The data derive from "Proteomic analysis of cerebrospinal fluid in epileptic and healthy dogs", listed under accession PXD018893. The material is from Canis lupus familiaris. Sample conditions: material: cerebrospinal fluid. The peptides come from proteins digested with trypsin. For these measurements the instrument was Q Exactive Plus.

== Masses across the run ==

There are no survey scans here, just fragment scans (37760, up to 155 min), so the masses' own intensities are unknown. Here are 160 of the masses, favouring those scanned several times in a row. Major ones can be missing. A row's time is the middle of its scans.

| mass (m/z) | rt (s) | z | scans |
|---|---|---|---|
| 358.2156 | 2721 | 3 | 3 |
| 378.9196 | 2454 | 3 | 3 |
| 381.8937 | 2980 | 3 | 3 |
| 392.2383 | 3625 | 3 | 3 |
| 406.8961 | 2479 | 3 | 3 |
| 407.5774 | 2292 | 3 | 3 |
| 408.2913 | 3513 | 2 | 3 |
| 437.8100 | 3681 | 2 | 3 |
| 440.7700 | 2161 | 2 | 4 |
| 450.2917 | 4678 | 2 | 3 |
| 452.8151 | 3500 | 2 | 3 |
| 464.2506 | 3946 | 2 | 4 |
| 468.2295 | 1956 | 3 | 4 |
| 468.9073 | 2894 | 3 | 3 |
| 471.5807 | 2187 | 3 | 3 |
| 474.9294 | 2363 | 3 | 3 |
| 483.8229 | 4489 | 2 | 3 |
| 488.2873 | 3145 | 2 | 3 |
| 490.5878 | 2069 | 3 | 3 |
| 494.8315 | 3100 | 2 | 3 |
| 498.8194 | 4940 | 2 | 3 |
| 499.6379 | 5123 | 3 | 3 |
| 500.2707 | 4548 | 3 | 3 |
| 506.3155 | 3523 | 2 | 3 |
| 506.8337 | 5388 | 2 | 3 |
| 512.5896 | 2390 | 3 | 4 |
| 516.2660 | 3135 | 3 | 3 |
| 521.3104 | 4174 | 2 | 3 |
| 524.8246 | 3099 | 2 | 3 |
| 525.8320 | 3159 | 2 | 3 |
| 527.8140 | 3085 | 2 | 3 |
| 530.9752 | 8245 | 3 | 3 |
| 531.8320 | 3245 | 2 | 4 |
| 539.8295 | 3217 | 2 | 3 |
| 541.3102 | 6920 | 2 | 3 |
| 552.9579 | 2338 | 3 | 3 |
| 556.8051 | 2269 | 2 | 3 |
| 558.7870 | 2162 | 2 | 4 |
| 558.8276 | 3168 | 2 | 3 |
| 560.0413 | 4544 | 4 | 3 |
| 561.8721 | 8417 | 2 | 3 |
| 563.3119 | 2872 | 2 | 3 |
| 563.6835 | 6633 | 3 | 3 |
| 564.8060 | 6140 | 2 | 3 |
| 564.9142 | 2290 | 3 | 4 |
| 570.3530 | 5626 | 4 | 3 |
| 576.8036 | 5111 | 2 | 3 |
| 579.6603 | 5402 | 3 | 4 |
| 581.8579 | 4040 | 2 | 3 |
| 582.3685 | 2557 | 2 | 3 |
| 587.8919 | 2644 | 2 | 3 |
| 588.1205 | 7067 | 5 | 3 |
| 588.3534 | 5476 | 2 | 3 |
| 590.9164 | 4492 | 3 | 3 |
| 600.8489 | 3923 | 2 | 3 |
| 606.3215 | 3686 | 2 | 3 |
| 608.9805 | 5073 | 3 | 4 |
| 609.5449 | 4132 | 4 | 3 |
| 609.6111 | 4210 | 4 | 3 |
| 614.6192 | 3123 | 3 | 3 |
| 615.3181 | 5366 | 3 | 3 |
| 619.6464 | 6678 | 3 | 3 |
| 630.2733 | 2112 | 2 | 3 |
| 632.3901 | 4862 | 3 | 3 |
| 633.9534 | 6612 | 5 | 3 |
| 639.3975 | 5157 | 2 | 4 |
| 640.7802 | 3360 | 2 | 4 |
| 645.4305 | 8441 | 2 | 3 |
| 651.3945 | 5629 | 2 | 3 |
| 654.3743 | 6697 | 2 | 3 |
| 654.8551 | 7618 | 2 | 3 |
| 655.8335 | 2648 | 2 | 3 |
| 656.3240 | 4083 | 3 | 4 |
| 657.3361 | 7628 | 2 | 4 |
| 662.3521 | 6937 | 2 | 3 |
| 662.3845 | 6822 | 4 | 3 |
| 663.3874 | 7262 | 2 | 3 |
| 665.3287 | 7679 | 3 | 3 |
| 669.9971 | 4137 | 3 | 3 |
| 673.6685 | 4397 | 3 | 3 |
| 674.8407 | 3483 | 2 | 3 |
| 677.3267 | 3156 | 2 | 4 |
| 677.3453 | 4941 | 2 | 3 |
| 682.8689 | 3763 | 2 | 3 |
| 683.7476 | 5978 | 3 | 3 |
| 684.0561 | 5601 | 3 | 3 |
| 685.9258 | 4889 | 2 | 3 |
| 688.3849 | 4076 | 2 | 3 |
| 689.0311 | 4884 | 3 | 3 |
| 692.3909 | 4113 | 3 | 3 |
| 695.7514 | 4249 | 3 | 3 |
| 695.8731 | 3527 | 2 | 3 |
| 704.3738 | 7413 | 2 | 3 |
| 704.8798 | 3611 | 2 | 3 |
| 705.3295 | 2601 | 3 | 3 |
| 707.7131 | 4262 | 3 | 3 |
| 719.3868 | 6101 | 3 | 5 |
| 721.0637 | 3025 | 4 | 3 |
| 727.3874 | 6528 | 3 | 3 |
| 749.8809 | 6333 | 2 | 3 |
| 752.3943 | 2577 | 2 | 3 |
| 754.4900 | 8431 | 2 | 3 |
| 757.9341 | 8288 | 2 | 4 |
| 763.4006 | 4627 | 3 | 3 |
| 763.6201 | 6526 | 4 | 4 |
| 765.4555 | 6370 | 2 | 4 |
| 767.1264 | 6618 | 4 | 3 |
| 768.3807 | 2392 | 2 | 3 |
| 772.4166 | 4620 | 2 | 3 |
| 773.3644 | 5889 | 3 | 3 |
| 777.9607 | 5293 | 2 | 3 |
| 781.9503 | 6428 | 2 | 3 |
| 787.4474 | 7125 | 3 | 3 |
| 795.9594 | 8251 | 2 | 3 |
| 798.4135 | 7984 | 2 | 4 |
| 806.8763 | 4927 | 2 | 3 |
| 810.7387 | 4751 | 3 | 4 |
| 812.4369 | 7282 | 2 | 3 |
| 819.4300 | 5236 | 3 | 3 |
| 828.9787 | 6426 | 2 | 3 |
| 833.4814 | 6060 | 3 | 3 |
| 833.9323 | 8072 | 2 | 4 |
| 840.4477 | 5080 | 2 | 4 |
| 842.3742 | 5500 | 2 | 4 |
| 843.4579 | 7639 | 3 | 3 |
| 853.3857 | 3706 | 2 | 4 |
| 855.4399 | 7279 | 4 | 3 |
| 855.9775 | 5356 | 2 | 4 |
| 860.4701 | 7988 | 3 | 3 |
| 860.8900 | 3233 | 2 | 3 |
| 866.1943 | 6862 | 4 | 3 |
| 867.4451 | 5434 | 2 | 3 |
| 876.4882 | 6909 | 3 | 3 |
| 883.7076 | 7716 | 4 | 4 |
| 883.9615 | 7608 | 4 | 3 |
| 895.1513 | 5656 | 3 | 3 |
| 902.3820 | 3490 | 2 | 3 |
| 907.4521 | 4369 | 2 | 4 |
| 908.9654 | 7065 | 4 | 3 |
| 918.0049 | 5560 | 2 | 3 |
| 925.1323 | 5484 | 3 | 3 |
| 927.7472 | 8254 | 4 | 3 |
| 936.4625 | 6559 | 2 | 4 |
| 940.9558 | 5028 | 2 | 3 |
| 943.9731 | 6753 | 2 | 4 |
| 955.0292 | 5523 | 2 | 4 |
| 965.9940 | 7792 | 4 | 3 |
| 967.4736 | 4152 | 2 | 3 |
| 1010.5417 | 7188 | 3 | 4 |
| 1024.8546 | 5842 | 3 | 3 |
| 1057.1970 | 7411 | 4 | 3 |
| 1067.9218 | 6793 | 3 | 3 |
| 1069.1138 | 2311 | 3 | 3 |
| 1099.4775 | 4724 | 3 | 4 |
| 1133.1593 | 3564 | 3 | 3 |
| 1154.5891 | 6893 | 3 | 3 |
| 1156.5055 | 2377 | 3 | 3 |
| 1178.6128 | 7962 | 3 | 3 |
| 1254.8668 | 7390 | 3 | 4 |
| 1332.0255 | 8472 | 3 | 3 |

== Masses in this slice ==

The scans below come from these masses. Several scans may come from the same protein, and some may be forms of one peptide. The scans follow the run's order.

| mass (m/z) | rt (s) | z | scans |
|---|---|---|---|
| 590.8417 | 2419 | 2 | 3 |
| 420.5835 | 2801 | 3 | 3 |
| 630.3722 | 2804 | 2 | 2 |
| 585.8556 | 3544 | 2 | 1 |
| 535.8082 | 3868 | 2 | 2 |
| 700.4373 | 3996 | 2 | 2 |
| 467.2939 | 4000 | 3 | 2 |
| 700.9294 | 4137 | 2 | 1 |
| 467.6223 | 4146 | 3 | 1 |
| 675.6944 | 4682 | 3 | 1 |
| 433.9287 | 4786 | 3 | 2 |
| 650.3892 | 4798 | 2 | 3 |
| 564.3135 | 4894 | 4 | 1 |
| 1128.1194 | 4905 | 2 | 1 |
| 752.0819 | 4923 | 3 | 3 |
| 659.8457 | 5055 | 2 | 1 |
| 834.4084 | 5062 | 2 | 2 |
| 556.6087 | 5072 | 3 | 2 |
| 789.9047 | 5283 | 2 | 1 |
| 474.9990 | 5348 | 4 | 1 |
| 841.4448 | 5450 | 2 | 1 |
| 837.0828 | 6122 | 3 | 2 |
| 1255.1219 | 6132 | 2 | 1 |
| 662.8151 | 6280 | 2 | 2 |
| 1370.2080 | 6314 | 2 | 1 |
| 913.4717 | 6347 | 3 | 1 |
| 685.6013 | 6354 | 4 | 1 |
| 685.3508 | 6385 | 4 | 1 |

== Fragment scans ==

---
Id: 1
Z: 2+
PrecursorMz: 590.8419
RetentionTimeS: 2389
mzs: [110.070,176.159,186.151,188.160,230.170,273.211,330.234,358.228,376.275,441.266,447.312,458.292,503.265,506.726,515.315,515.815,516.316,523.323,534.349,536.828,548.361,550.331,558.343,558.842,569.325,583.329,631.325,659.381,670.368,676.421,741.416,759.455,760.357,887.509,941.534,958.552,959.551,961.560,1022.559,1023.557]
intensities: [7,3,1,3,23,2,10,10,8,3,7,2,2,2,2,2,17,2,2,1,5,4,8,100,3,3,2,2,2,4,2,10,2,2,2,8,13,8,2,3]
Peak identities:
m/z 376.275: y1 +K(tmt)
m/z 676.421: y5
m/z 358.228: b1 +(tmt)-Q
m/z 659.381: y5-NH3
m/z 441.266: b2-CH4SO
m/z 330.234: a1
m/z 558.842: precursor-CH4SO++
m/z 230.170: cleaved tag
Proposed sequence: (tmt)-QM(ox)GVSGK(tmt)
Posterior probability: 0.45
From: Regulating synaptic membrane exocytosis 2 (RIMS2, A0A8P0N3Y0), if the peptide is right
Probably co-isolated: (tmt)-SGEQEHDPQTGK(tmt), charge 3, m/z 590.97; its peaks: b3 503.265, y3 534.349, b4 631.325, y5 759.455

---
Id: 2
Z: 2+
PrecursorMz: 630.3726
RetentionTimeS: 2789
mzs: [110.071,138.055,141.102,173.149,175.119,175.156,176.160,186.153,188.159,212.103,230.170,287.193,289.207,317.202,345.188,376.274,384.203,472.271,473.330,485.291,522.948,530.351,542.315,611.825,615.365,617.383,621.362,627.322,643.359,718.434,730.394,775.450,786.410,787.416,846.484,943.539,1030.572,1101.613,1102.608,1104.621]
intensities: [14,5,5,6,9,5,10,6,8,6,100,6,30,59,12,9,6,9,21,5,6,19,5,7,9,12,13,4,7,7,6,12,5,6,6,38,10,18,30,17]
Peak identities:
m/z 376.274: y1 +K(tmt)
m/z 473.330: y2 +P
m/z 530.351: y3 +G
m/z 617.383: y4 +S
m/z 718.434: y5 +T
m/z 775.450: y6 +G
m/z 846.484: y7 +A
m/z 943.539: y8 +P
m/z 472.271: y8++
m/z 317.202: b1 +(tmt)-S
m/z 485.291: b3 +PA
m/z 542.315: b4 +G
m/z 643.359: b5 +T
m/z 730.394: b6 +S
m/z 787.416: b7 +G
m/z 289.207: a1
m/z 615.365: a5
m/z 621.362: precursor-H2O++
m/z 230.170: cleaved tag
Proposed sequence: (tmt)-SPAGTSGPK(tmt)
Posterior probability: 0.99
From: Transthyretin (TTR, A0A8C0YWX6)

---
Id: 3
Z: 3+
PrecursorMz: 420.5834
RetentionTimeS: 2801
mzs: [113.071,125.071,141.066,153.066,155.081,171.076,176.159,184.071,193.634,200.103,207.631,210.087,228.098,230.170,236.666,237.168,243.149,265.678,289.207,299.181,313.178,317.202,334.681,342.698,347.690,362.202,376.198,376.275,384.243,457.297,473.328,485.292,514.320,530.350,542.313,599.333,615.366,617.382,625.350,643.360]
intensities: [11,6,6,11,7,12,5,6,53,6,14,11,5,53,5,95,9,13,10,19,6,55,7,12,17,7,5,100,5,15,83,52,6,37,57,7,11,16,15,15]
Same neutral mass as scan 2, at another charge and at about the same time. The peaks in common include scan 2's b1, b3, b4, b5, y1, y2, y3 and y4.
Peak identities:
m/z 376.275: y1 +K(tmt)
m/z 473.328: y2 +P
m/z 237.168: y2++
m/z 530.350: y3 +G
m/z 265.678: y3++
m/z 617.382: y4 +S
m/z 317.202: b1 +(tmt)-S
m/z 485.292: b3 +PA
m/z 542.313: b4 +G
m/z 643.360: b5 +T
m/z 625.350: b5-H2O
m/z 289.207: a1
m/z 457.297: a3
m/z 514.320: a4
m/z 615.366: a5
m/z 155.081: int GP
m/z 230.170: cleaved tag
Proposed sequence: (tmt)-SPAGTSGPK(tmt)
Posterior probability: 0.99
From: Transthyretin (TTR, A0A8C0YWX6)

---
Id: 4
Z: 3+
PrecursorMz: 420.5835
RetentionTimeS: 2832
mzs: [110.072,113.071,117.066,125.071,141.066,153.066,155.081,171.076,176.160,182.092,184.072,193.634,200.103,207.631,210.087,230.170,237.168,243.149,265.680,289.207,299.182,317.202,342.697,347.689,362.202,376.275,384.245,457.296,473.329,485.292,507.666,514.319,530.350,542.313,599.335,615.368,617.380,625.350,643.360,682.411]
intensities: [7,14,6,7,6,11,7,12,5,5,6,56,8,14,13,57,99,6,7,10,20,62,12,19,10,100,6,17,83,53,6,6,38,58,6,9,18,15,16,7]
Same precursor as scan 3. Shared peaks include that scan's b4, b5, y1, y2, y2++, y3, y3++ and y4.
Peak identities:
m/z 376.275: y1 +K(tmt)
m/z 473.329: y2 +P
m/z 237.168: y2++
m/z 530.350: y3 +G
m/z 265.680: y3++
m/z 617.380: y4 +S
m/z 317.202: b1 +(tmt)-S
m/z 485.292: b3 +PA
m/z 542.313: b4 +G
m/z 643.360: b5 +T
m/z 625.350: b5-H2O
m/z 289.207: a1
m/z 457.296: a3
m/z 514.319: a4
m/z 615.368: a5
m/z 155.081: int GP
m/z 230.170: cleaved tag
Proposed sequence: (tmt)-SPAGTSGPK(tmt)
Posterior probability: 0.99
From: Transthyretin (TTR, A0A8C0YWX6)

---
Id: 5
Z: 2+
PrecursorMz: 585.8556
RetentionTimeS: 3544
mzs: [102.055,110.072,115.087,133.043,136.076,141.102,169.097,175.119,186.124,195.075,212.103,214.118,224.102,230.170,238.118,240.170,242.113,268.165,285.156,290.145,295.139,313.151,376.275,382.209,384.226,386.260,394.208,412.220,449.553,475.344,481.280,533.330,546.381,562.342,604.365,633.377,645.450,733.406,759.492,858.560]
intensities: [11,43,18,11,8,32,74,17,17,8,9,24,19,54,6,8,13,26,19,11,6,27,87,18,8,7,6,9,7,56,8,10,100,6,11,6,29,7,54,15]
Peak identities:
m/z 376.275: y1 +K(tmt)
m/z 475.344: y2 +V
m/z 546.381: y3 +A
m/z 645.450: y4 +V
m/z 759.492: y5 +N
m/z 858.560: y6 +V
m/z 242.113: b3 +GSP
m/z 313.151: b4 +A
m/z 412.220: b5 +V
m/z 224.102: b3-H2O
m/z 295.139: b4-H2O
m/z 394.208: b5-H2O
m/z 214.118: a3
m/z 285.156: a4
m/z 384.226: a5
m/z 141.102: int PA-CO
m/z 169.097: int PA
m/z 268.165: int PAV
m/z 382.209: int PAVN
m/z 481.280: int PAVNV
m/z 230.170: cleaved tag
Proposed sequence: GSPAVNVAVK(tmt)
Posterior probability: 0.99
From: Transthyretin (TTR, A0A8C0YWX6)

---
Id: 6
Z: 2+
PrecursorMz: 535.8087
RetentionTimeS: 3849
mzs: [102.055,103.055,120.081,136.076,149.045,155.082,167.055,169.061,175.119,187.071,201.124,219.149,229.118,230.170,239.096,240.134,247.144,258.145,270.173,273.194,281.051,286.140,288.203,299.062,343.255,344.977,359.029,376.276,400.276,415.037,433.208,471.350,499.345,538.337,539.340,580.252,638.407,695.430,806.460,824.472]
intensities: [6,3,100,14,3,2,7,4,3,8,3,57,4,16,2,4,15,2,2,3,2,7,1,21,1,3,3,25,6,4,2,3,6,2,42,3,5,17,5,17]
Peak identities:
m/z 376.276: y1 +K(tmt)
m/z 539.340: y2 +Y
m/z 638.407: y3 +V
m/z 695.430: y4 +G
m/z 824.472: y5 +E
m/z 247.144: b2 +FV
m/z 433.208: b4 +EG
m/z 806.460: y5-H2O
m/z 219.149: a2
m/z 169.061: int EG-H2O
m/z 187.071: int EG
m/z 201.124: int VE-CO
m/z 229.118: int VE
m/z 286.140: int VEG
m/z 102.055: immonium E
m/z 120.081: immonium F
m/z 136.076: immonium Y
m/z 230.170: cleaved tag
Proposed sequence: FVEGVYK(tmt)
Posterior probability: 0.99
From: Transthyretin (TTR, A0A8C0YWX6)

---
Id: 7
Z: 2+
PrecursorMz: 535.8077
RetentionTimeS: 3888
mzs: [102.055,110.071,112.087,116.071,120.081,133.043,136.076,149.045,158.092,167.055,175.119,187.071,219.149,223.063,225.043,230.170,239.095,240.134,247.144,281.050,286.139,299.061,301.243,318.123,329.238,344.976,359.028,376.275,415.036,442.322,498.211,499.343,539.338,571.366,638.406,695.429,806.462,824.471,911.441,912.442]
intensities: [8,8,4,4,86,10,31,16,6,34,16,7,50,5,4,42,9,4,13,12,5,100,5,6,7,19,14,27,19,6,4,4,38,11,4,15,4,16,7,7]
The same precursor as scan 6. Shared peaks include scan 6's b2, y1, y2, y3, y4 and y5.
Peak identities:
m/z 376.275: y1 +K(tmt)
m/z 539.338: y2 +Y
m/z 638.406: y3 +V
m/z 695.429: y4 +G
m/z 824.471: y5 +E
m/z 247.144: b2 +FV
m/z 806.462: y5-H2O
m/z 219.149: a2
m/z 187.071: int EG
m/z 286.139: int VEG
m/z 102.055: immonium E
m/z 120.081: immonium F
m/z 136.076: immonium Y
m/z 230.170: cleaved tag
Proposed sequence: FVEGVYK(tmt)
Posterior probability: 0.99
From: Transthyretin (TTR, A0A8C0YWX6)

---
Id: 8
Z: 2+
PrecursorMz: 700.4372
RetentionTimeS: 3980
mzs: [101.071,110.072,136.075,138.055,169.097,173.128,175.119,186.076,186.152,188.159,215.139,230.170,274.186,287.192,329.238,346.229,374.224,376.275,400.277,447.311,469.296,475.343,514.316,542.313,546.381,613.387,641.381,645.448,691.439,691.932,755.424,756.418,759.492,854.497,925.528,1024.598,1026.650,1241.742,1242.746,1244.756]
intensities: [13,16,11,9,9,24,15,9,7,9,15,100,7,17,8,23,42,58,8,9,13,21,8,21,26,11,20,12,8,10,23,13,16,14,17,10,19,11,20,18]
Against scan 5, the neutral mass is about 229.16 Da heavier. Recurring here: scan 5's y1, y2, y3, y4 and y5. Shifted by that mass: that scan's b4 to 542.313, b5 to 641.381.
Peak identities:
m/z 376.275: y1 +K(tmt)
m/z 475.343: y2 +V
m/z 546.381: y3 +A
m/z 645.448: y4 +V
m/z 759.492: y5 +N
m/z 1026.650: y8 +PAV
m/z 287.192: b1 +(tmt)-G
m/z 374.224: b2 +S
m/z 542.313: b4 +PA
m/z 641.381: b5 +V
m/z 755.424: b6 +N
m/z 854.497: b7 +V
m/z 925.528: b8 +A
m/z 1024.598: b9 +V
m/z 346.229: a2
m/z 514.316: a4
m/z 613.387: a5
m/z 169.097: int PA
m/z 230.170: cleaved tag
Proposed sequence: (tmt)-GSPAVNVAVK(tmt)
Posterior probability: 0.99
From: Transthyretin (TTR, A0A8C0YWX6)

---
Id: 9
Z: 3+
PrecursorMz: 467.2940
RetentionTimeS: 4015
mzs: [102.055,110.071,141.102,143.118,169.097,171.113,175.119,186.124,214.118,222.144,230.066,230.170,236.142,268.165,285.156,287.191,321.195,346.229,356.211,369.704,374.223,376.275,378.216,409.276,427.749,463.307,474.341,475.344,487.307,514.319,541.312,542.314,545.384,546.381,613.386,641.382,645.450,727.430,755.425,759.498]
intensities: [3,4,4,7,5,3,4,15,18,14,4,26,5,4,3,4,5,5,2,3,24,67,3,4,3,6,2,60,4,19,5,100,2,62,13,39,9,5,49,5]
The same neutral mass as scan 8, in a different charge state. Shared peaks include scan 8's b4, b5, b6, y1, y2, y3, y4 and y5.
Peak identities:
m/z 376.275: y1 +K(tmt)
m/z 475.344: y2 +V
m/z 546.381: y3 +A
m/z 645.450: y4 +V
m/z 759.498: y5 +N
m/z 287.191: b1 +(tmt)-G
m/z 374.223: b2 +S
m/z 542.314: b4 +PA
m/z 641.382: b5 +V
m/z 755.425: b6 +N
m/z 356.211: b2-H2O
m/z 346.229: a2
m/z 514.319: a4
m/z 613.386: a5
m/z 727.430: a6
m/z 141.102: int PA-CO
m/z 143.118: int AV-CO
m/z 169.097: int PA
m/z 171.113: int AV
m/z 186.124: int VN-CO
m/z 214.118: int VN
m/z 268.165: int PAV
m/z 285.156: int AVN
m/z 230.170: cleaved tag
Proposed sequence: (tmt)-GSPAVNVAVK(tmt)
Posterior probability: 0.99
From: Transthyretin (TTR, A0A8C0YWX6)

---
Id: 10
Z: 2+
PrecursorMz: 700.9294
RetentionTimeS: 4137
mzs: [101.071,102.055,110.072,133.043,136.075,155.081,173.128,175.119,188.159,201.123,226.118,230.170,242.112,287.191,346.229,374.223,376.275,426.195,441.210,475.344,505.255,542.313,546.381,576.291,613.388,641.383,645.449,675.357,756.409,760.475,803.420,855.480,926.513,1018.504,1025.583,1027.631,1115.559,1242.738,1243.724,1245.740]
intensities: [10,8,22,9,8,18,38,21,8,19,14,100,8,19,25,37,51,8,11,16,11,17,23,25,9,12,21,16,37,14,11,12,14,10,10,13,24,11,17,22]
Against scan 9, the neutral mass is about 0.98 Da heavier. Recurring here: that scan's b1, b2, b4, b5, y1, y2, y3 and y4. Shifted by that mass: that scan's b6 to 756.409, y5 to 760.475.
Peak identities:
m/z 376.275: y1 +K(tmt)
m/z 475.344: y2 +V
m/z 546.381: y3 +A
m/z 645.449: y4 +V
m/z 760.475: y5 +N(deam)
m/z 1027.631: y8 +PAV
m/z 287.191: b1 +(tmt)-G
m/z 374.223: b2 +S
m/z 542.313: b4 +PA
m/z 641.383: b5 +V
m/z 756.409: b6 +N(deam)
m/z 855.480: b7 +V
m/z 926.513: b8 +A
m/z 1025.583: b9 +V
m/z 346.229: a2
m/z 613.388: a5
m/z 230.170: cleaved tag
Proposed sequence: (tmt)-GSPAVN(deam)VAVK(tmt)
Posterior probability: 0.99
From: Transthyretin (TTR, A0A8C0YWX6)

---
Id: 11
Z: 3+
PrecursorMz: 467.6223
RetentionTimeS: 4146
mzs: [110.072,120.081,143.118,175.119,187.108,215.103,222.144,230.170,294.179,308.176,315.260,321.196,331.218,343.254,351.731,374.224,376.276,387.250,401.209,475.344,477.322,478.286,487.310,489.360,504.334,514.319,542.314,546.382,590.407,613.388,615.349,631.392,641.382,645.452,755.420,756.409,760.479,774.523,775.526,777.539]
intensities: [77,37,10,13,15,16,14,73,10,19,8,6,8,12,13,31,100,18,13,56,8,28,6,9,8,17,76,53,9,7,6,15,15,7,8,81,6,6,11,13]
The same neutral mass as scan 10, at another charge and at about the same time. Recurring here: scan 10's b4, b5, b6, y1, y2, y3, y4 and y5.
Peak identities:
m/z 376.276: y1 +K(tmt)
m/z 475.344: y2 +V
m/z 546.382: y3 +A
m/z 645.452: y4 +V
m/z 760.479: y5 +N(deam)
m/z 514.319: y8++ +PAV
m/z 374.224: b2 +(tmt)-GS
m/z 542.314: b4 +PA
m/z 641.382: b5 +V
m/z 756.409: b6 +N(deam)
m/z 613.388: a5
m/z 187.108: int VN(deam)-CO
m/z 215.103: int VN(deam)
m/z 230.170: cleaved tag
Proposed sequence: (tmt)-GSPAVN(deam)VAVK(tmt)
Posterior probability: 0.99
From: Transthyretin (TTR, A0A8C0YWX6)

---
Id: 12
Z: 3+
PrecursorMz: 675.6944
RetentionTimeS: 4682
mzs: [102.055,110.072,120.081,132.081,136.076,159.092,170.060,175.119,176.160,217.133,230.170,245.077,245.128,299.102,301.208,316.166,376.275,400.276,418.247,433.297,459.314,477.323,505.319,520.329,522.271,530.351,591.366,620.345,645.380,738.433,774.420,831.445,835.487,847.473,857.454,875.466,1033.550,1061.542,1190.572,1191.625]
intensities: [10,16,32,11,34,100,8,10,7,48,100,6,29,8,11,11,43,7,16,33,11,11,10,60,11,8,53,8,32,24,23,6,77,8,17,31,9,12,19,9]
Peak identities:
m/z 376.275: y1 +K(tmt)
m/z 433.297: y2 +G
m/z 520.329: y3 +S
m/z 591.366: y4 +A
m/z 738.433: y5 +F
m/z 835.487: y6 +P
m/z 418.247: y6++
m/z 459.314: b2 +K(tmt)T
m/z 530.351: b3 +A
m/z 645.380: b4 +D
m/z 774.420: b5 +E
m/z 875.466: b6 +T
m/z 1061.542: b7 +W
m/z 857.454: b6-H2O
m/z 522.271: b7-H2O++
m/z 847.473: a6
m/z 1033.550: a7
m/z 217.133: int PF-CO
m/z 245.077: int DE
m/z 245.128: int PF
m/z 316.166: int PFA
m/z 102.055: immonium E
m/z 120.081: immonium F
m/z 159.092: immonium W
m/z 230.170: cleaved tag
Proposed sequence: K(tmt)TADETWEPFASGK(tmt)
Posterior probability: 0.95
From: Transthyretin (TTR, A0A8C0YWX6)

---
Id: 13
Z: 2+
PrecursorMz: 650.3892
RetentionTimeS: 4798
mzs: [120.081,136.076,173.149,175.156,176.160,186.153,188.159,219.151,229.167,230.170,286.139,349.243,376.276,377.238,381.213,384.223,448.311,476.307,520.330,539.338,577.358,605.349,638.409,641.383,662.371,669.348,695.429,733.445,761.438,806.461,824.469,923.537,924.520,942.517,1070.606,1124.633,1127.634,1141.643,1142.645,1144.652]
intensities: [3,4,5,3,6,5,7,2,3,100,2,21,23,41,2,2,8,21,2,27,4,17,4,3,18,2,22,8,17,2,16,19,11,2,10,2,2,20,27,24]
Compared with scan 6, this peptide measures about 229.16 Da heavier. The peaks in common include that scan's y1, y2, y3, y4 and y5. Moved by the same mass: scan 6's b2 to 476.307, b4 to 662.371.
Peak identities:
m/z 376.276: y1 +K(tmt)
m/z 539.338: y2 +Y
m/z 638.409: y3 +V
m/z 695.429: y4 +G
m/z 824.469: y5 +E
m/z 923.537: y6 +V
m/z 377.238: b1 +(tmt)-F
m/z 476.307: b2 +V
m/z 605.349: b3 +E
m/z 662.371: b4 +G
m/z 761.438: b5 +V
m/z 806.461: y5-H2O
m/z 349.243: a1
m/z 448.311: a2
m/z 577.358: a3
m/z 733.445: a5
m/z 641.383: precursor-H2O++
m/z 286.139: int VEG
m/z 120.081: immonium F
m/z 136.076: immonium Y
m/z 230.170: cleaved tag
Proposed sequence: (tmt)-FVEGVYK(tmt)
Posterior probability: 0.99
From: Transthyretin (TTR, A0A8C0YWX6)

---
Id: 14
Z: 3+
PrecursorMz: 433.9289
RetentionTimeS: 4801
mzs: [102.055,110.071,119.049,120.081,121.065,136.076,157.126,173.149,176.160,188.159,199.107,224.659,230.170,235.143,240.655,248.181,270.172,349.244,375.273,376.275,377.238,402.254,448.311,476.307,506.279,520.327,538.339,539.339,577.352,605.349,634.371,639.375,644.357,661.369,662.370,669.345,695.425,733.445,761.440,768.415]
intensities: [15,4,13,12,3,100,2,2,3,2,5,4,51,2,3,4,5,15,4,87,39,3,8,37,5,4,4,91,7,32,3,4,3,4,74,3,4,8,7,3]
Same neutral mass as scan 13, at another charge and at about the same time. The peaks in common include scan 13's b1, b2, b3, b4, b5, y1, y2 and y4.
Peak identities:
m/z 376.275: y1 +K(tmt)
m/z 539.339: y2 +Y
m/z 270.172: y2++
m/z 695.425: y4 +GV
m/z 377.238: b1 +(tmt)-F
m/z 476.307: b2 +V
m/z 605.349: b3 +E
m/z 662.370: b4 +G
m/z 761.440: b5 +V
m/z 644.357: b4-H2O
m/z 349.244: a1
m/z 448.311: a2
m/z 577.352: a3
m/z 634.371: a4
m/z 733.445: a5
m/z 102.055: immonium E
m/z 120.081: immonium F
m/z 136.076: immonium Y
m/z 230.170: cleaved tag
Proposed sequence: (tmt)-FVEGVYK(tmt)
Posterior probability: 0.99
From: Transthyretin (TTR, A0A8C0YWX6)

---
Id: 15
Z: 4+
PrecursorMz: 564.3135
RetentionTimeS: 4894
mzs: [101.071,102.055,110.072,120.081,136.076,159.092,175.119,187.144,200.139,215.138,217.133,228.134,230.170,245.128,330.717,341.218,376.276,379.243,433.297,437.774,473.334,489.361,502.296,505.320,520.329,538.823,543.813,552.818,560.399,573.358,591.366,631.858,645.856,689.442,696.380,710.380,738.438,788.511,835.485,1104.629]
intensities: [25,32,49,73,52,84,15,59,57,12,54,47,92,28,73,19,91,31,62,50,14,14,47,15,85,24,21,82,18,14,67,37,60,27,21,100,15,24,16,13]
Compared with scan 12, this peptide measures about 229.16 Da heavier. The peaks in common include scan 12's y1, y2, y3, y4, y5 and y6. Moved by the same mass: scan 12's b6 to 1104.629.
Peak identities:
m/z 376.276: y1 +K(tmt)
m/z 433.297: y2 +G
m/z 520.329: y3 +S
m/z 591.366: y4 +A
m/z 738.438: y5 +F
m/z 835.485: y6 +P
m/z 437.774: b4++
m/z 502.296: b5++ +E
m/z 1104.629: b6 +T
m/z 552.818: b6++
m/z 645.856: b7++ +W
m/z 710.380: b8++ +E
m/z 573.358: y4-H2O
m/z 543.813: b6-H2O++
m/z 217.133: int PF-CO
m/z 245.128: int PF
m/z 102.055: immonium E
m/z 120.081: immonium F
m/z 159.092: immonium W
m/z 230.170: cleaved tag
Proposed sequence: (tmt)-K(tmt)TADETWEPFASGK(tmt)
Posterior probability: 0.99
From: Transthyretin (TTR, A0A8C0YWX6)

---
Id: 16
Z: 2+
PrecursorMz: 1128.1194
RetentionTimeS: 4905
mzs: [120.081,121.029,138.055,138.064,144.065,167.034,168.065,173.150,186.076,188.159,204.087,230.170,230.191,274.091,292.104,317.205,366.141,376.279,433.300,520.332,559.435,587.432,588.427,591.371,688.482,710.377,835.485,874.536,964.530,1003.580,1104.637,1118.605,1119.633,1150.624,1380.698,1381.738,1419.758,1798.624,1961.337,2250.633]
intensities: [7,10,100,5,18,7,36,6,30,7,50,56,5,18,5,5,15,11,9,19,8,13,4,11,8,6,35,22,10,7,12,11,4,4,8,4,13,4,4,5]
Peak identities:
m/z 376.279: y1 +K(tmt)
m/z 433.300: y2 +G
m/z 520.332: y3 +S
m/z 591.371: y4 +A
m/z 835.485: y6 +PF
m/z 964.530: y7 +E
m/z 1150.624: y8 +W
m/z 1380.698: y10 +ET
m/z 587.432: b1 +(tmt)-K(tmt)
m/z 688.482: b2 +T
m/z 874.536: b4 +AD
m/z 1003.580: b5 +E
m/z 1104.637: b6 +T
m/z 1419.758: b8 +WE
m/z 710.377: b8++
m/z 559.435: a1
m/z 1118.605: precursor-H2O++
m/z 120.081: immonium F
m/z 230.170: cleaved tag
Proposed sequence: (tmt)-K(tmt)TADETWEPFASGK(tmt) via the M+1 peak
Posterior probability: 0.99
From: Transthyretin (TTR, A0A8C0YWX6)

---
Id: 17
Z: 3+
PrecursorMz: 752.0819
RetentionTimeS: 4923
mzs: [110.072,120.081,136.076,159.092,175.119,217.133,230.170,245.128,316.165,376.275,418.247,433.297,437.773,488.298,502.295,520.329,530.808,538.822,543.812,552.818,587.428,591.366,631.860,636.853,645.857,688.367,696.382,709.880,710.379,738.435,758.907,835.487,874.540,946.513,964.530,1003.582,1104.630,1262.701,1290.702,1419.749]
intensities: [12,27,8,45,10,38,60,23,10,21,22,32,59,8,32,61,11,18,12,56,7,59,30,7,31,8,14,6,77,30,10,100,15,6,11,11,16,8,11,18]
The same neutral mass as scan 15, in a different charge state and at about the same time. The peaks in common include that scan's b7++, b8++, y1, y2, y3, y4, y5 and y6.
Peak identities:
m/z 376.275: y1 +K(tmt)
m/z 433.297: y2 +G
m/z 520.329: y3 +S
m/z 591.366: y4 +A
m/z 738.435: y5 +F
m/z 835.487: y6 +P
m/z 418.247: y6++
m/z 964.530: y7 +E
m/z 587.428: b1 +(tmt)-K(tmt)
m/z 874.540: b4 +TAD
m/z 437.773: b4++
m/z 1003.582: b5 +E
m/z 502.295: b5++
m/z 1104.630: b6 +T
m/z 552.818: b6++
m/z 1290.702: b7 +W
m/z 645.857: b7++
m/z 1419.749: b8 +E
m/z 710.379: b8++
m/z 758.907: b9++ +P
m/z 946.513: y7-H2O
m/z 543.812: b6-H2O++
m/z 636.853: b7-H2O++
m/z 217.133: int PF-CO
m/z 245.128: int PF
m/z 316.165: int PFA
m/z 120.081: immonium F
m/z 159.092: immonium W
m/z 230.170: cleaved tag
Proposed sequence: (tmt)-K(tmt)TADETWEPFASGK(tmt)
Posterior probability: 0.99
From: Transthyretin (TTR, A0A8C0YWX6)

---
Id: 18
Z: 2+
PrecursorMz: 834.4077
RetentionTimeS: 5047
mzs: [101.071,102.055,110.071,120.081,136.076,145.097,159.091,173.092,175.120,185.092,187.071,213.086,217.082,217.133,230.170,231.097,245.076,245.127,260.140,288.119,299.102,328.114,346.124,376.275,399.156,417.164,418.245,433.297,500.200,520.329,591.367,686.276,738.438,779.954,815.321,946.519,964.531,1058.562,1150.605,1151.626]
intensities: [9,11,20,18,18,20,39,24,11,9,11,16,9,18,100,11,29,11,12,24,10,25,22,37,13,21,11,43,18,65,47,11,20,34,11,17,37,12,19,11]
Compared with scan 12, this peptide measures about 357.26 Da lighter. Shared peaks include that scan's y1, y2, y3, y4, y5 and y6++. Shifted by that mass: that scan's b3 to 173.092 (b2 here), b4 to 288.119 (b3 here), b5 to 417.164 (b4 here).
Peak identities:
m/z 376.275: y1 +K(tmt)
m/z 433.297: y2 +G
m/z 520.329: y3 +S
m/z 591.367: y4 +A
m/z 738.438: y5 +F
m/z 418.245: y6++ +P
m/z 964.531: y7 +E
m/z 1150.605: y8 +W
m/z 173.092: b2 +TA
m/z 288.119: b3 +D
m/z 417.164: b4 +E
m/z 946.519: y7-H2O
m/z 500.200: b5-H2O
m/z 686.276: b6-H2O
m/z 815.321: b7-H2O
m/z 145.097: a2
m/z 187.071: int AD
m/z 213.086: int ET-H2O
m/z 217.082: int DE-CO
m/z 217.133: int PF-CO
m/z 231.097: int ET
m/z 245.076: int DE
m/z 245.127: int PF
m/z 328.114: int DET-H2O
m/z 346.124: int DET
m/z 102.055: immonium E
m/z 120.081: immonium F
m/z 159.091: immonium W
m/z 230.170: cleaved tag
Proposed sequence: TADETWEPFASGK(tmt)
Posterior probability: 0.99
From: Transthyretin (TTR, A0A8C0YWX6)

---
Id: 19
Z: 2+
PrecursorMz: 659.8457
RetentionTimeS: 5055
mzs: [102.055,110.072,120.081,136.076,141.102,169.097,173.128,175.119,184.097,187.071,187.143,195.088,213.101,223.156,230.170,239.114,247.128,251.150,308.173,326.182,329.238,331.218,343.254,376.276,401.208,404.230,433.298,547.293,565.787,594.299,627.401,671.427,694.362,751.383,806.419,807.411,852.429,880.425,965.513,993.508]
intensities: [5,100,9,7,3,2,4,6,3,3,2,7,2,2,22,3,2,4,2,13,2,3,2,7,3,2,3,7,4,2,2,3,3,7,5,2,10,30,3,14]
Peak identities:
m/z 326.182: y3 +HGL
m/z 331.218: b1 +(tmt)-T
m/z 547.293: b3 +SE
m/z 694.362: b4 +F
m/z 751.383: b5 +G
m/z 880.425: b6 +E
m/z 993.508: b7 +L
m/z 565.787: b8++ +H
m/z 594.299: b9++ +G
m/z 308.173: y3-H2O
m/z 852.429: a6
m/z 965.513: a7
m/z 187.071: int GE
m/z 195.088: int HG
m/z 223.156: int LH-CO
m/z 251.150: int LH
m/z 102.055: immonium E
m/z 110.072: immonium H
m/z 120.081: immonium F
m/z 230.170: cleaved tag
Proposed sequence: (tmt)-TSEFGELHGL
Posterior probability: 0.99
From: Transthyretin (TTR, A0A8C0YWX6)

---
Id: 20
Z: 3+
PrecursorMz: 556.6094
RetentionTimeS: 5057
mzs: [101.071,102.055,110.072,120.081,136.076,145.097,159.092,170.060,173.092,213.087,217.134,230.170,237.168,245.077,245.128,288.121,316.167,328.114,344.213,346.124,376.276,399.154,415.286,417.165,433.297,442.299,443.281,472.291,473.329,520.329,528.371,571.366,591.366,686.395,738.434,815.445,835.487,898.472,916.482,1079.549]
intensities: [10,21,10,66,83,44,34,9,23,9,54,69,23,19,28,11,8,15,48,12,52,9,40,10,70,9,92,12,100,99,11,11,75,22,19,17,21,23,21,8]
The same neutral mass as scan 18, at another charge and at about the same time. The peaks in common include that scan's b2, b3, b4, y1, y2, y3, y4 and y5.
Peak identities:
m/z 376.276: y1 +K(tmt)
m/z 433.297: y2 +G
m/z 520.329: y3 +S
m/z 591.366: y4 +A
m/z 738.434: y5 +F
m/z 835.487: y6 +P
m/z 173.092: b2 +TA
m/z 288.121: b3 +D
m/z 417.165: b4 +E
m/z 415.286: y2-H2O
m/z 399.154: b4-H2O
m/z 145.097: a2
m/z 217.134: int PF-CO
m/z 245.077: int DE
m/z 245.128: int PF
m/z 316.167: int PFA
m/z 328.114: int DET-H2O
m/z 346.124: int DET
m/z 102.055: immonium E
m/z 120.081: immonium F
m/z 159.092: immonium W
m/z 230.170: cleaved tag
Proposed sequence: TADETWEPFASGK(tmt)
Posterior probability: 0.99
From: Transthyretin (TTR, A0A8C0YWX6)

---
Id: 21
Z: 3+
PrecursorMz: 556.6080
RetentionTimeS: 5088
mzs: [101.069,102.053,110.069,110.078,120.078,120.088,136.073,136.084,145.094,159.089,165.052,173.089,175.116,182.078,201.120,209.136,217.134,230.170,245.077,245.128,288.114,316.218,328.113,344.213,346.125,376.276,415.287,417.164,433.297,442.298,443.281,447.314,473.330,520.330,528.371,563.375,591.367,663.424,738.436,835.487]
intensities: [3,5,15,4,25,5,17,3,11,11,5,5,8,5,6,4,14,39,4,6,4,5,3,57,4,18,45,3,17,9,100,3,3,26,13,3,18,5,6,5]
Same neutral mass as scan 18, in a different charge state. The peaks in common include scan 18's b4, y1, y2, y3, y4 and y5.
Peak identities:
m/z 376.276: y1 +K(tmt)
m/z 433.297: y2 +G
m/z 520.330: y3 +S
m/z 591.367: y4 +A
m/z 738.436: y5 +F
m/z 835.487: y6 +P
m/z 417.164: b4
m/z 415.287: y2-H2O
m/z 328.113: int DET-H2O
m/z 346.125: int DET
m/z 230.170: cleaved tag
Proposed sequence: TADETWEPFASGK(tmt)
Posterior probability: 0.99
From: Transthyretin (TTR, A0A8C0YWX6)

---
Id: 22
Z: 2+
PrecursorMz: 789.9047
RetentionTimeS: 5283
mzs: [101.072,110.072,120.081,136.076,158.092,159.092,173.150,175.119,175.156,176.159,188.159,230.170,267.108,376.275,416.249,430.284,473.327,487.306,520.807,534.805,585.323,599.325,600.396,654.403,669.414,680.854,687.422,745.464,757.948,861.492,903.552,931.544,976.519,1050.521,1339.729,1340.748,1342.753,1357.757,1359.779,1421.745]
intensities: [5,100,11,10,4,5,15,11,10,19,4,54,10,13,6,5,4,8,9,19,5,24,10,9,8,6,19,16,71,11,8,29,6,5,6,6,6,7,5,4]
Peak identities:
m/z 430.284: b2 +(tmt)-SL
m/z 487.306: b3 +G
m/z 600.396: b4 +I
m/z 687.422: b5 +S
m/z 931.544: b7 +PF
m/z 534.805: b8++ +H
m/z 599.325: b9++ +E
m/z 680.854: b10++ +Y
m/z 669.414: b5-H2O
m/z 903.552: a7
m/z 267.108: int HE
m/z 110.072: immonium H
m/z 120.081: immonium F
m/z 136.076: immonium Y
m/z 230.170: cleaved tag
Proposed sequence: (tmt)-SLGISPFHEYAE
Posterior probability: 0.99
From: Transthyretin (TTR, A0A8C0YWX6)

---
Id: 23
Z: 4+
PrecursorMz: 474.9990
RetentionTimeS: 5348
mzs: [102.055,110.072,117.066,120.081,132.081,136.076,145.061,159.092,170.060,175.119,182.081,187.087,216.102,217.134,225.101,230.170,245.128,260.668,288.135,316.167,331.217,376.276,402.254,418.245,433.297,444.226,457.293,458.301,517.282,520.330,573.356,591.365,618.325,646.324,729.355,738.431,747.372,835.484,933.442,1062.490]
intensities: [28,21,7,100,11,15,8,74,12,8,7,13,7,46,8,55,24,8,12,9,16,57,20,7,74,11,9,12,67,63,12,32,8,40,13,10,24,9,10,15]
Against scan 20, the neutral mass is about 229.16 Da heavier. Shared peaks include scan 20's y1, y2, y3, y4, y5 and y6. Moved by the same mass: scan 20's b2 to 402.254, b3 to 517.282, b4 to 646.324.
Peak identities:
m/z 376.276: y1 +K(tmt)
m/z 433.297: y2 +G
m/z 520.330: y3 +S
m/z 260.668: y3++
m/z 591.365: y4 +A
m/z 738.431: y5 +F
m/z 835.484: y6 +P
m/z 418.245: y6++
m/z 331.217: b1 +(tmt)-T
m/z 402.254: b2 +A
m/z 517.282: b3 +D
m/z 646.324: b4 +E
m/z 747.372: b5 +T
m/z 933.442: b6 +W
m/z 1062.490: b7 +E
m/z 573.356: y4-H2O
m/z 729.355: b5-H2O
m/z 618.325: a4
m/z 117.066: int SG-CO
m/z 145.061: int SG
m/z 217.134: int PF-CO
m/z 245.128: int PF
m/z 288.135: int TW
m/z 316.167: int PFA
m/z 102.055: immonium E
m/z 120.081: immonium F
m/z 159.092: immonium W
m/z 230.170: cleaved tag
Proposed sequence: (tmt)-TADETWEPFASGK(tmt)
Posterior probability: 0.99
From: Transthyretin (TTR, A0A8C0YWX6)

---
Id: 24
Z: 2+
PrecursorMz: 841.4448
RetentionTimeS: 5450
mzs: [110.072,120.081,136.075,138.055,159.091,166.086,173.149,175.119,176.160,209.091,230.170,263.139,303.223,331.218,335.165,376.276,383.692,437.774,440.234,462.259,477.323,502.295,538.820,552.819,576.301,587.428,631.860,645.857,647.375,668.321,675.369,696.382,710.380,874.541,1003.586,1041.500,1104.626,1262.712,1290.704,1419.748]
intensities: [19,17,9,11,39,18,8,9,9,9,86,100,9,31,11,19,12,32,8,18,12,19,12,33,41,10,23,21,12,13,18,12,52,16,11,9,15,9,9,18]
Relative to scan 17, this peptide measures about 572.35 Da lighter. Recurring here: scan 17's b5, b5++, b6, b6++, b7, b7++, b8 and b8++. Shifted by that mass: that scan's y5 to 166.086 (y1 here), y6 to 263.139 (y2 here).
Peak identities:
m/z 166.086: y1 +F
m/z 263.139: y2 +P
m/z 587.428: b1 +(tmt)-K(tmt)
m/z 874.541: b4 +TAD
m/z 1003.586: b5 +E
m/z 502.295: b5++
m/z 1104.626: b6 +T
m/z 552.819: b6++
m/z 1290.704: b7 +W
m/z 645.857: b7++
m/z 1419.748: b8 +E
m/z 710.380: b8++
m/z 1262.712: a7
m/z 120.081: immonium F
m/z 159.091: immonium W
m/z 230.170: cleaved tag
Proposed sequence: (tmt)-K(tmt)TADETWEPF
Posterior probability: 0.99
From: Transthyretin (TTR, A0A8C0YWX6)

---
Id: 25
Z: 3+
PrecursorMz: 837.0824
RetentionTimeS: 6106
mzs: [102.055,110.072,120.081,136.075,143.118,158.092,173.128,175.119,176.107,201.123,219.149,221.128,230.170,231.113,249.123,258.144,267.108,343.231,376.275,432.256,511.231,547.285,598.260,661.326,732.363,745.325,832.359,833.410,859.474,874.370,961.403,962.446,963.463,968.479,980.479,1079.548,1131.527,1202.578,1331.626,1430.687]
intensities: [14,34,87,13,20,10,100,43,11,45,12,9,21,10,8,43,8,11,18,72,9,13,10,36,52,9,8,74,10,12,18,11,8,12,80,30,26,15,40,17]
Peak identities:
m/z 175.119: y1 +R
m/z 432.256: y4 +SGL
m/z 547.285: y5 +D
m/z 661.326: y6 +N
m/z 732.363: y7 +A
m/z 833.410: y8 +T
m/z 980.479: y9 +F
m/z 1079.548: y10 +V
m/z 201.123: b2 +SL
m/z 258.144: b3 +G
m/z 968.479: b9
m/z 1202.578: b11 +YA
m/z 1331.626: b12 +E
m/z 1430.687: b13 +V
m/z 158.092: y1-NH3
m/z 173.128: a2
m/z 221.128: int FT-CO
m/z 231.113: int FT-H2O
m/z 249.123: int FT
m/z 267.108: int HE
m/z 511.231: int PFHE
m/z 745.325: int PFHEYA
m/z 102.055: immonium E
m/z 110.072: immonium H
m/z 120.081: immonium F
m/z 136.075: immonium Y
Proposed sequence: SLGISPFHEYAEVVFTANDSGLR
Posterior probability: 0.99
From: Transthyretin (TTR, A0A8C0YWX6)

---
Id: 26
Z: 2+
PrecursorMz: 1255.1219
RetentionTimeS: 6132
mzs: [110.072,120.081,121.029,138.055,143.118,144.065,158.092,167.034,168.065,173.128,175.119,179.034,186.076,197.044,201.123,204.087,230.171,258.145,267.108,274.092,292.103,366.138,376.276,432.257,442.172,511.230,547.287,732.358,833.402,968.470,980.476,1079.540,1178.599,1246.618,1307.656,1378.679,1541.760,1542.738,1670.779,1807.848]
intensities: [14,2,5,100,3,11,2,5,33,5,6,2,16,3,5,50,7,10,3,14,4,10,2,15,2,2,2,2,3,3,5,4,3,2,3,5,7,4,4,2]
Same neutral mass as scan 25, in a different charge state and at about the same time. Recurring here: scan 25's b9, y1, y4, y5, y7, y8, y9 and y10.
Peak identities:
m/z 175.119: y1 +R
m/z 432.257: y4 +SGL
m/z 547.287: y5 +D
m/z 732.358: y7 +AN
m/z 833.402: y8 +T
m/z 980.476: y9 +F
m/z 1079.540: y10 +V
m/z 1178.599: y11 +V
m/z 1307.656: y12 +E
m/z 1378.679: y13 +A
m/z 1541.760: y14 +Y
m/z 1670.779: y15 +E
m/z 1807.848: y16 +H
m/z 201.123: b2 +SL
m/z 258.145: b3 +G
m/z 968.470: b9
m/z 158.092: y1-NH3
m/z 173.128: a2
m/z 1246.618: precursor-NH3++
m/z 511.230: int PFHE
m/z 110.072: immonium H
m/z 120.081: immonium F
Proposed sequence: SLGISPFHEYAEVVFTANDSGLR
Posterior probability: 0.99
From: Transthyretin (TTR, A0A8C0YWX6)

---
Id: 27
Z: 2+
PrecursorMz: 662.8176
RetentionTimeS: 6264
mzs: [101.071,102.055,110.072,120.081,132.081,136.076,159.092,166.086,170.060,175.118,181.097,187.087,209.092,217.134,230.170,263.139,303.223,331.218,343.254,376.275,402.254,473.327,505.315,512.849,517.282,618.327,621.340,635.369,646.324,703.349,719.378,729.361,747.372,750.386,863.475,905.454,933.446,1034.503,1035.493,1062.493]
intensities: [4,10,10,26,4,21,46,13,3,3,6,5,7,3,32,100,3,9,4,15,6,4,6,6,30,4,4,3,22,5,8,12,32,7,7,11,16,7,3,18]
Compared with scan 24, this peptide measures about 357.25 Da lighter. The peaks in common include scan 24's y1 and y2. Shifted by that mass: that scan's b4 to 517.282 (b3 here), b5 to 646.324 (b4 here), b6 to 747.372 (b5 here), b7 to 933.446 (b6 here), b8 to 1062.493 (b7 here).
Peak identities:
m/z 166.086: y1 +F
m/z 263.139: y2 +P
m/z 331.218: b1 +(tmt)-T
m/z 402.254: b2 +A
m/z 517.282: b3 +D
m/z 646.324: b4 +E
m/z 747.372: b5 +T
m/z 933.446: b6 +W
m/z 1062.493: b7 +E
m/z 729.361: b5-H2O
m/z 303.223: a1
m/z 618.327: a4
m/z 719.378: a5
m/z 905.454: a6
m/z 1034.503: a7
m/z 102.055: immonium E
m/z 120.081: immonium F
m/z 159.092: immonium W
m/z 230.170: cleaved tag
Proposed sequence: (tmt)-TADETWEPF
Posterior probability: 0.99
From: Transthyretin (TTR, A0A8C0YWX6)

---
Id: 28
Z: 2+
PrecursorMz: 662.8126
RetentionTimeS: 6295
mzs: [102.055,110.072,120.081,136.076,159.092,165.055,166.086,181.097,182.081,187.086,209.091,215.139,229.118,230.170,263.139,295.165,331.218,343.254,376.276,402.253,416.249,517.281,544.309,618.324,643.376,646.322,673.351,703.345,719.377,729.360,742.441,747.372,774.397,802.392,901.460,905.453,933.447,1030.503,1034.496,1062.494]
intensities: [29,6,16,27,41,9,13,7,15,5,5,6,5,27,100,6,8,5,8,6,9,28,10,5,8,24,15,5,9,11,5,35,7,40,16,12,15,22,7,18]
Same precursor as scan 27. Recurring here: scan 27's b2, b3, b4, b5, b6, b7, y1 and y2.
Peak identities:
m/z 166.086: y1 +F
m/z 263.139: y2 +P
m/z 331.218: b1 +(tmt)-T
m/z 402.253: b2 +A
m/z 517.281: b3 +D
m/z 646.322: b4 +E
m/z 747.372: b5 +T
m/z 933.447: b6 +W
m/z 1062.494: b7 +E
m/z 729.360: b5-H2O
m/z 618.324: a4
m/z 719.377: a5
m/z 905.453: a6
m/z 1034.496: a7
m/z 102.055: immonium E
m/z 120.081: immonium F
m/z 159.092: immonium W
m/z 230.170: cleaved tag
Proposed sequence: (tmt)-TADETWEPF
Posterior probability: 0.90
From: Transthyretin (TTR, A0A8C0YWX6)

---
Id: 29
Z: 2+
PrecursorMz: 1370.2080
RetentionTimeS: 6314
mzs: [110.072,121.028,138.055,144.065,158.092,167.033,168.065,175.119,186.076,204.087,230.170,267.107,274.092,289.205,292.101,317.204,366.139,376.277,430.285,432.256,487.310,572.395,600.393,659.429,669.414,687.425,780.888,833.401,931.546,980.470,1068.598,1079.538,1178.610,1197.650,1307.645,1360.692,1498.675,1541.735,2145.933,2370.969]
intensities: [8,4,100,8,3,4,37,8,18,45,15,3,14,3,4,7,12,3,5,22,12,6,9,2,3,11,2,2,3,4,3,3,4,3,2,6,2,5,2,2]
Peak identities:
m/z 175.119: y1 +R
m/z 432.256: y4 +SGL
m/z 833.401: y8
m/z 980.470: y9 +F
m/z 1079.538: y10 +V
m/z 1178.610: y11 +V
m/z 1307.645: y12 +E
m/z 1541.735: y14 +YA
m/z 317.204: b1 +(tmt)-S
m/z 430.285: b2 +L
m/z 487.310: b3 +G
m/z 600.393: b4 +I
m/z 687.425: b5 +S
m/z 931.546: b7 +PF
m/z 1068.598: b8 +H
m/z 1197.650: b9 +E
m/z 1360.692: b10 +Y
m/z 780.888: b12++ +AE
m/z 158.092: y1-NH3
m/z 669.414: b5-H2O
m/z 289.205: a1
m/z 572.395: a4
m/z 659.429: a5
m/z 110.072: immonium H
m/z 230.170: cleaved tag
Proposed sequence: (tmt)-SLGISPFHEYAEVVFTANDSGLR via the M+1 peak
Posterior probability: 0.99
From: Transthyretin (TTR, A0A8C0YWX6)

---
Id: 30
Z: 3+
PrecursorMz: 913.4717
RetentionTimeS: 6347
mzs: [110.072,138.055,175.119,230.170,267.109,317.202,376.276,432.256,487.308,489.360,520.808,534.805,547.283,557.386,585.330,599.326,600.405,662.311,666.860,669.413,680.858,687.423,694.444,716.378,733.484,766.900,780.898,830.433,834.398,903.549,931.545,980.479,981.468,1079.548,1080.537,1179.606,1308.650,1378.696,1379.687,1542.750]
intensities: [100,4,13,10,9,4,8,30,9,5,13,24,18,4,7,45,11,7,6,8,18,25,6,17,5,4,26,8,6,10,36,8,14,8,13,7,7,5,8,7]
Against scan 26, this peptide measures about 229.16 Da heavier. Shared peaks include scan 26's y1, y4, y5, y9, y10 and y13. Moved by the same mass: that scan's b3 to 487.308.
Peak identities:
m/z 175.119: y1 +R
m/z 432.256: y4 +SGL
m/z 547.283: y5 +D
m/z 980.479: y9
m/z 1079.548: y10 +V
m/z 1378.696: y13 +AEV
m/z 317.202: b1 +(tmt)-S
m/z 487.308: b3 +LG
m/z 687.423: b5 +IS
m/z 931.545: b7 +PF
m/z 534.805: b8++ +H
m/z 599.326: b9++ +E
m/z 680.858: b10++ +Y
m/z 716.378: b11++ +A
m/z 780.898: b12++ +E
m/z 830.433: b13++ +V
m/z 669.413: b5-H2O
m/z 903.549: a7
m/z 267.109: int HE
m/z 110.072: immonium H
m/z 230.170: cleaved tag
Proposed sequence: (tmt)-SLGISPFHEYAEVVFTANDSGLR
Posterior probability: 0.99
From: Transthyretin (TTR, A0A8C0YWX6)

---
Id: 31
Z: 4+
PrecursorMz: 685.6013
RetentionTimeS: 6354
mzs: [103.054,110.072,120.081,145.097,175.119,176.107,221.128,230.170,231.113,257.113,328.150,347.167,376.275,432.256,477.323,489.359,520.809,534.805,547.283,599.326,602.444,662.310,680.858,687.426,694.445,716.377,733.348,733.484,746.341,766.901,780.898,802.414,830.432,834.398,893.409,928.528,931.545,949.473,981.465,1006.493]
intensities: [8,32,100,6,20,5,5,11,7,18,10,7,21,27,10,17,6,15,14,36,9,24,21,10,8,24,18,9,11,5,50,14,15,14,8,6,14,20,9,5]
Compared with scan 30, this peptide measures about 0.98 Da heavier. Shared peaks include that scan's b9++, b10++, b11++, b12++, b13++, y1, y4 and y5. Shifted by that mass: that scan's y9 to 981.465.
Peak identities:
m/z 175.119: y1 +R
m/z 432.256: y4 +SGL
m/z 547.283: y5 +D
m/z 662.310: y6 +N(deam)
m/z 733.348: y7 +A
m/z 834.398: y8 +T
m/z 981.465: y9 +F
m/z 687.426: b5
m/z 931.545: b7 +PF
m/z 534.805: b8++ +H
m/z 599.326: b9++ +E
m/z 680.858: b10++ +Y
m/z 716.377: b11++ +A
m/z 780.898: b12++ +E
m/z 830.432: b13++ +V
m/z 110.072: immonium H
m/z 120.081: immonium F
m/z 230.170: cleaved tag
Proposed sequence: (tmt)-SLGISPFHEYAEVVFTAN(deam)DSGLR
Posterior probability: 0.99
From: Transthyretin (TTR, A0A8C0YWX6)

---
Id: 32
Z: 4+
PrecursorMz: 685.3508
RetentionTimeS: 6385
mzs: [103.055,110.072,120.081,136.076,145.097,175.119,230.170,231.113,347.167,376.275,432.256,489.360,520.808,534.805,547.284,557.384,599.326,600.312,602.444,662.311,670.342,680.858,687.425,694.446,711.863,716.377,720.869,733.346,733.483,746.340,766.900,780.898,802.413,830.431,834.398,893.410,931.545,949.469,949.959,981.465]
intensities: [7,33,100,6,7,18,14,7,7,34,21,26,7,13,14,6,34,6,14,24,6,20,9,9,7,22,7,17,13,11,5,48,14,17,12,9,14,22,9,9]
The same neutral mass as scan 30, in a different charge state. Shared peaks include scan 30's b9++, b10++, b11++, b12++, b13++, y1, y4 and y5.
Peak identities:
m/z 175.119: y1 +R
m/z 432.256: y4 +SGL
m/z 547.284: y5 +D
m/z 687.425: b5
m/z 931.545: b7 +PF
m/z 534.805: b8++ +H
m/z 599.326: b9++ +E
m/z 680.858: b10++ +Y
m/z 716.377: b11++ +A
m/z 780.898: b12++ +E
m/z 830.431: b13++ +V
m/z 110.072: immonium H
m/z 120.081: immonium F
m/z 136.076: immonium Y
m/z 230.170: cleaved tag
Proposed sequence: (tmt)-SLGISPFHEYAEVVFTANDSGLR
Posterior probability: 0.90
From: Transthyretin (TTR, A0A8C0YWX6)

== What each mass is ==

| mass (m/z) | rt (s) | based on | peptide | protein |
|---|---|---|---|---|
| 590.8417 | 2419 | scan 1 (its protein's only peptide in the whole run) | (tmt)-QM(ox)GVSGK(tmt) (only a guess) | RIMS2, if the peptide is right (rests on one peptide) |
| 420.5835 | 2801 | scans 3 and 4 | (tmt)-SPAGTSGPK(tmt) | TTR |
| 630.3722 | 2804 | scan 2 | (tmt)-SPAGTSGPK(tmt) | TTR |
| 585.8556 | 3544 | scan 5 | GSPAVNVAVK(tmt) | TTR |
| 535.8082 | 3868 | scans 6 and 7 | FVEGVYK(tmt) | TTR |
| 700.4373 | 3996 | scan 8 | (tmt)-GSPAVNVAVK(tmt) | TTR |
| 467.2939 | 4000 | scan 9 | (tmt)-GSPAVNVAVK(tmt) | TTR |
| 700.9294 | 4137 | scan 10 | (tmt)-GSPAVN(deam)VAVK(tmt) | TTR |
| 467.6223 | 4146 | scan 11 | (tmt)-GSPAVN(deam)VAVK(tmt) | TTR |
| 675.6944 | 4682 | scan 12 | K(tmt)TADETWEPFASGK(tmt) | TTR |
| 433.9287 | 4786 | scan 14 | (tmt)-FVEGVYK(tmt) | TTR |
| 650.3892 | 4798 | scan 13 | (tmt)-FVEGVYK(tmt) | TTR |
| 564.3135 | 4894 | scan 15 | (tmt)-K(tmt)TADETWEPFASGK(tmt) | TTR |
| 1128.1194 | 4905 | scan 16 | (tmt)-K(tmt)TADETWEPFASGK(tmt) via the M+1 peak | TTR |
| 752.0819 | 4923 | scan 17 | (tmt)-K(tmt)TADETWEPFASGK(tmt) | TTR |
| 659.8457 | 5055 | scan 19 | (tmt)-TSEFGELHGL | TTR |
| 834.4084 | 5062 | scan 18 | TADETWEPFASGK(tmt) | TTR |
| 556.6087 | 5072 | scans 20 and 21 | TADETWEPFASGK(tmt) | TTR |
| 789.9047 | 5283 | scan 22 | (tmt)-SLGISPFHEYAE | TTR |
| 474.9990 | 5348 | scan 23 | (tmt)-TADETWEPFASGK(tmt) | TTR |
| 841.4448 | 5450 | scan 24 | (tmt)-K(tmt)TADETWEPF | TTR |
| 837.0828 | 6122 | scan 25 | SLGISPFHEYAEVVFTANDSGLR | TTR |
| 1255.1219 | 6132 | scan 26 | SLGISPFHEYAEVVFTANDSGLR | TTR |
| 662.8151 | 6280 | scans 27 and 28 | (tmt)-TADETWEPF | TTR |
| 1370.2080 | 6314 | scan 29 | (tmt)-SLGISPFHEYAEVVFTANDSGLR via the M+1 peak | TTR |
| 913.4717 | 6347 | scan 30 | (tmt)-SLGISPFHEYAEVVFTANDSGLR | TTR |
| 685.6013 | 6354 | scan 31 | (tmt)-SLGISPFHEYAEVVFTAN(deam)DSGLR | TTR |
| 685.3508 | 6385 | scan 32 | (tmt)-SLGISPFHEYAEVVFTANDSGLR | TTR |

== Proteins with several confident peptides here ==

- Scans 2, 3, 4, 5, 6, 7, 8, 9, 10, 11, 12, 13, 14, 15, 16, 17, 18, 19, 20, 21, 22, 23, 24, 25, 26, 27, 28, 29, 30, 31 and 32: 10 peptides of Transthyretin (TTR, A0A8C0YWX6). These scans cover residues 21-29, 42-51, 55-78, 84-90 and 101-123 of its 147 residues.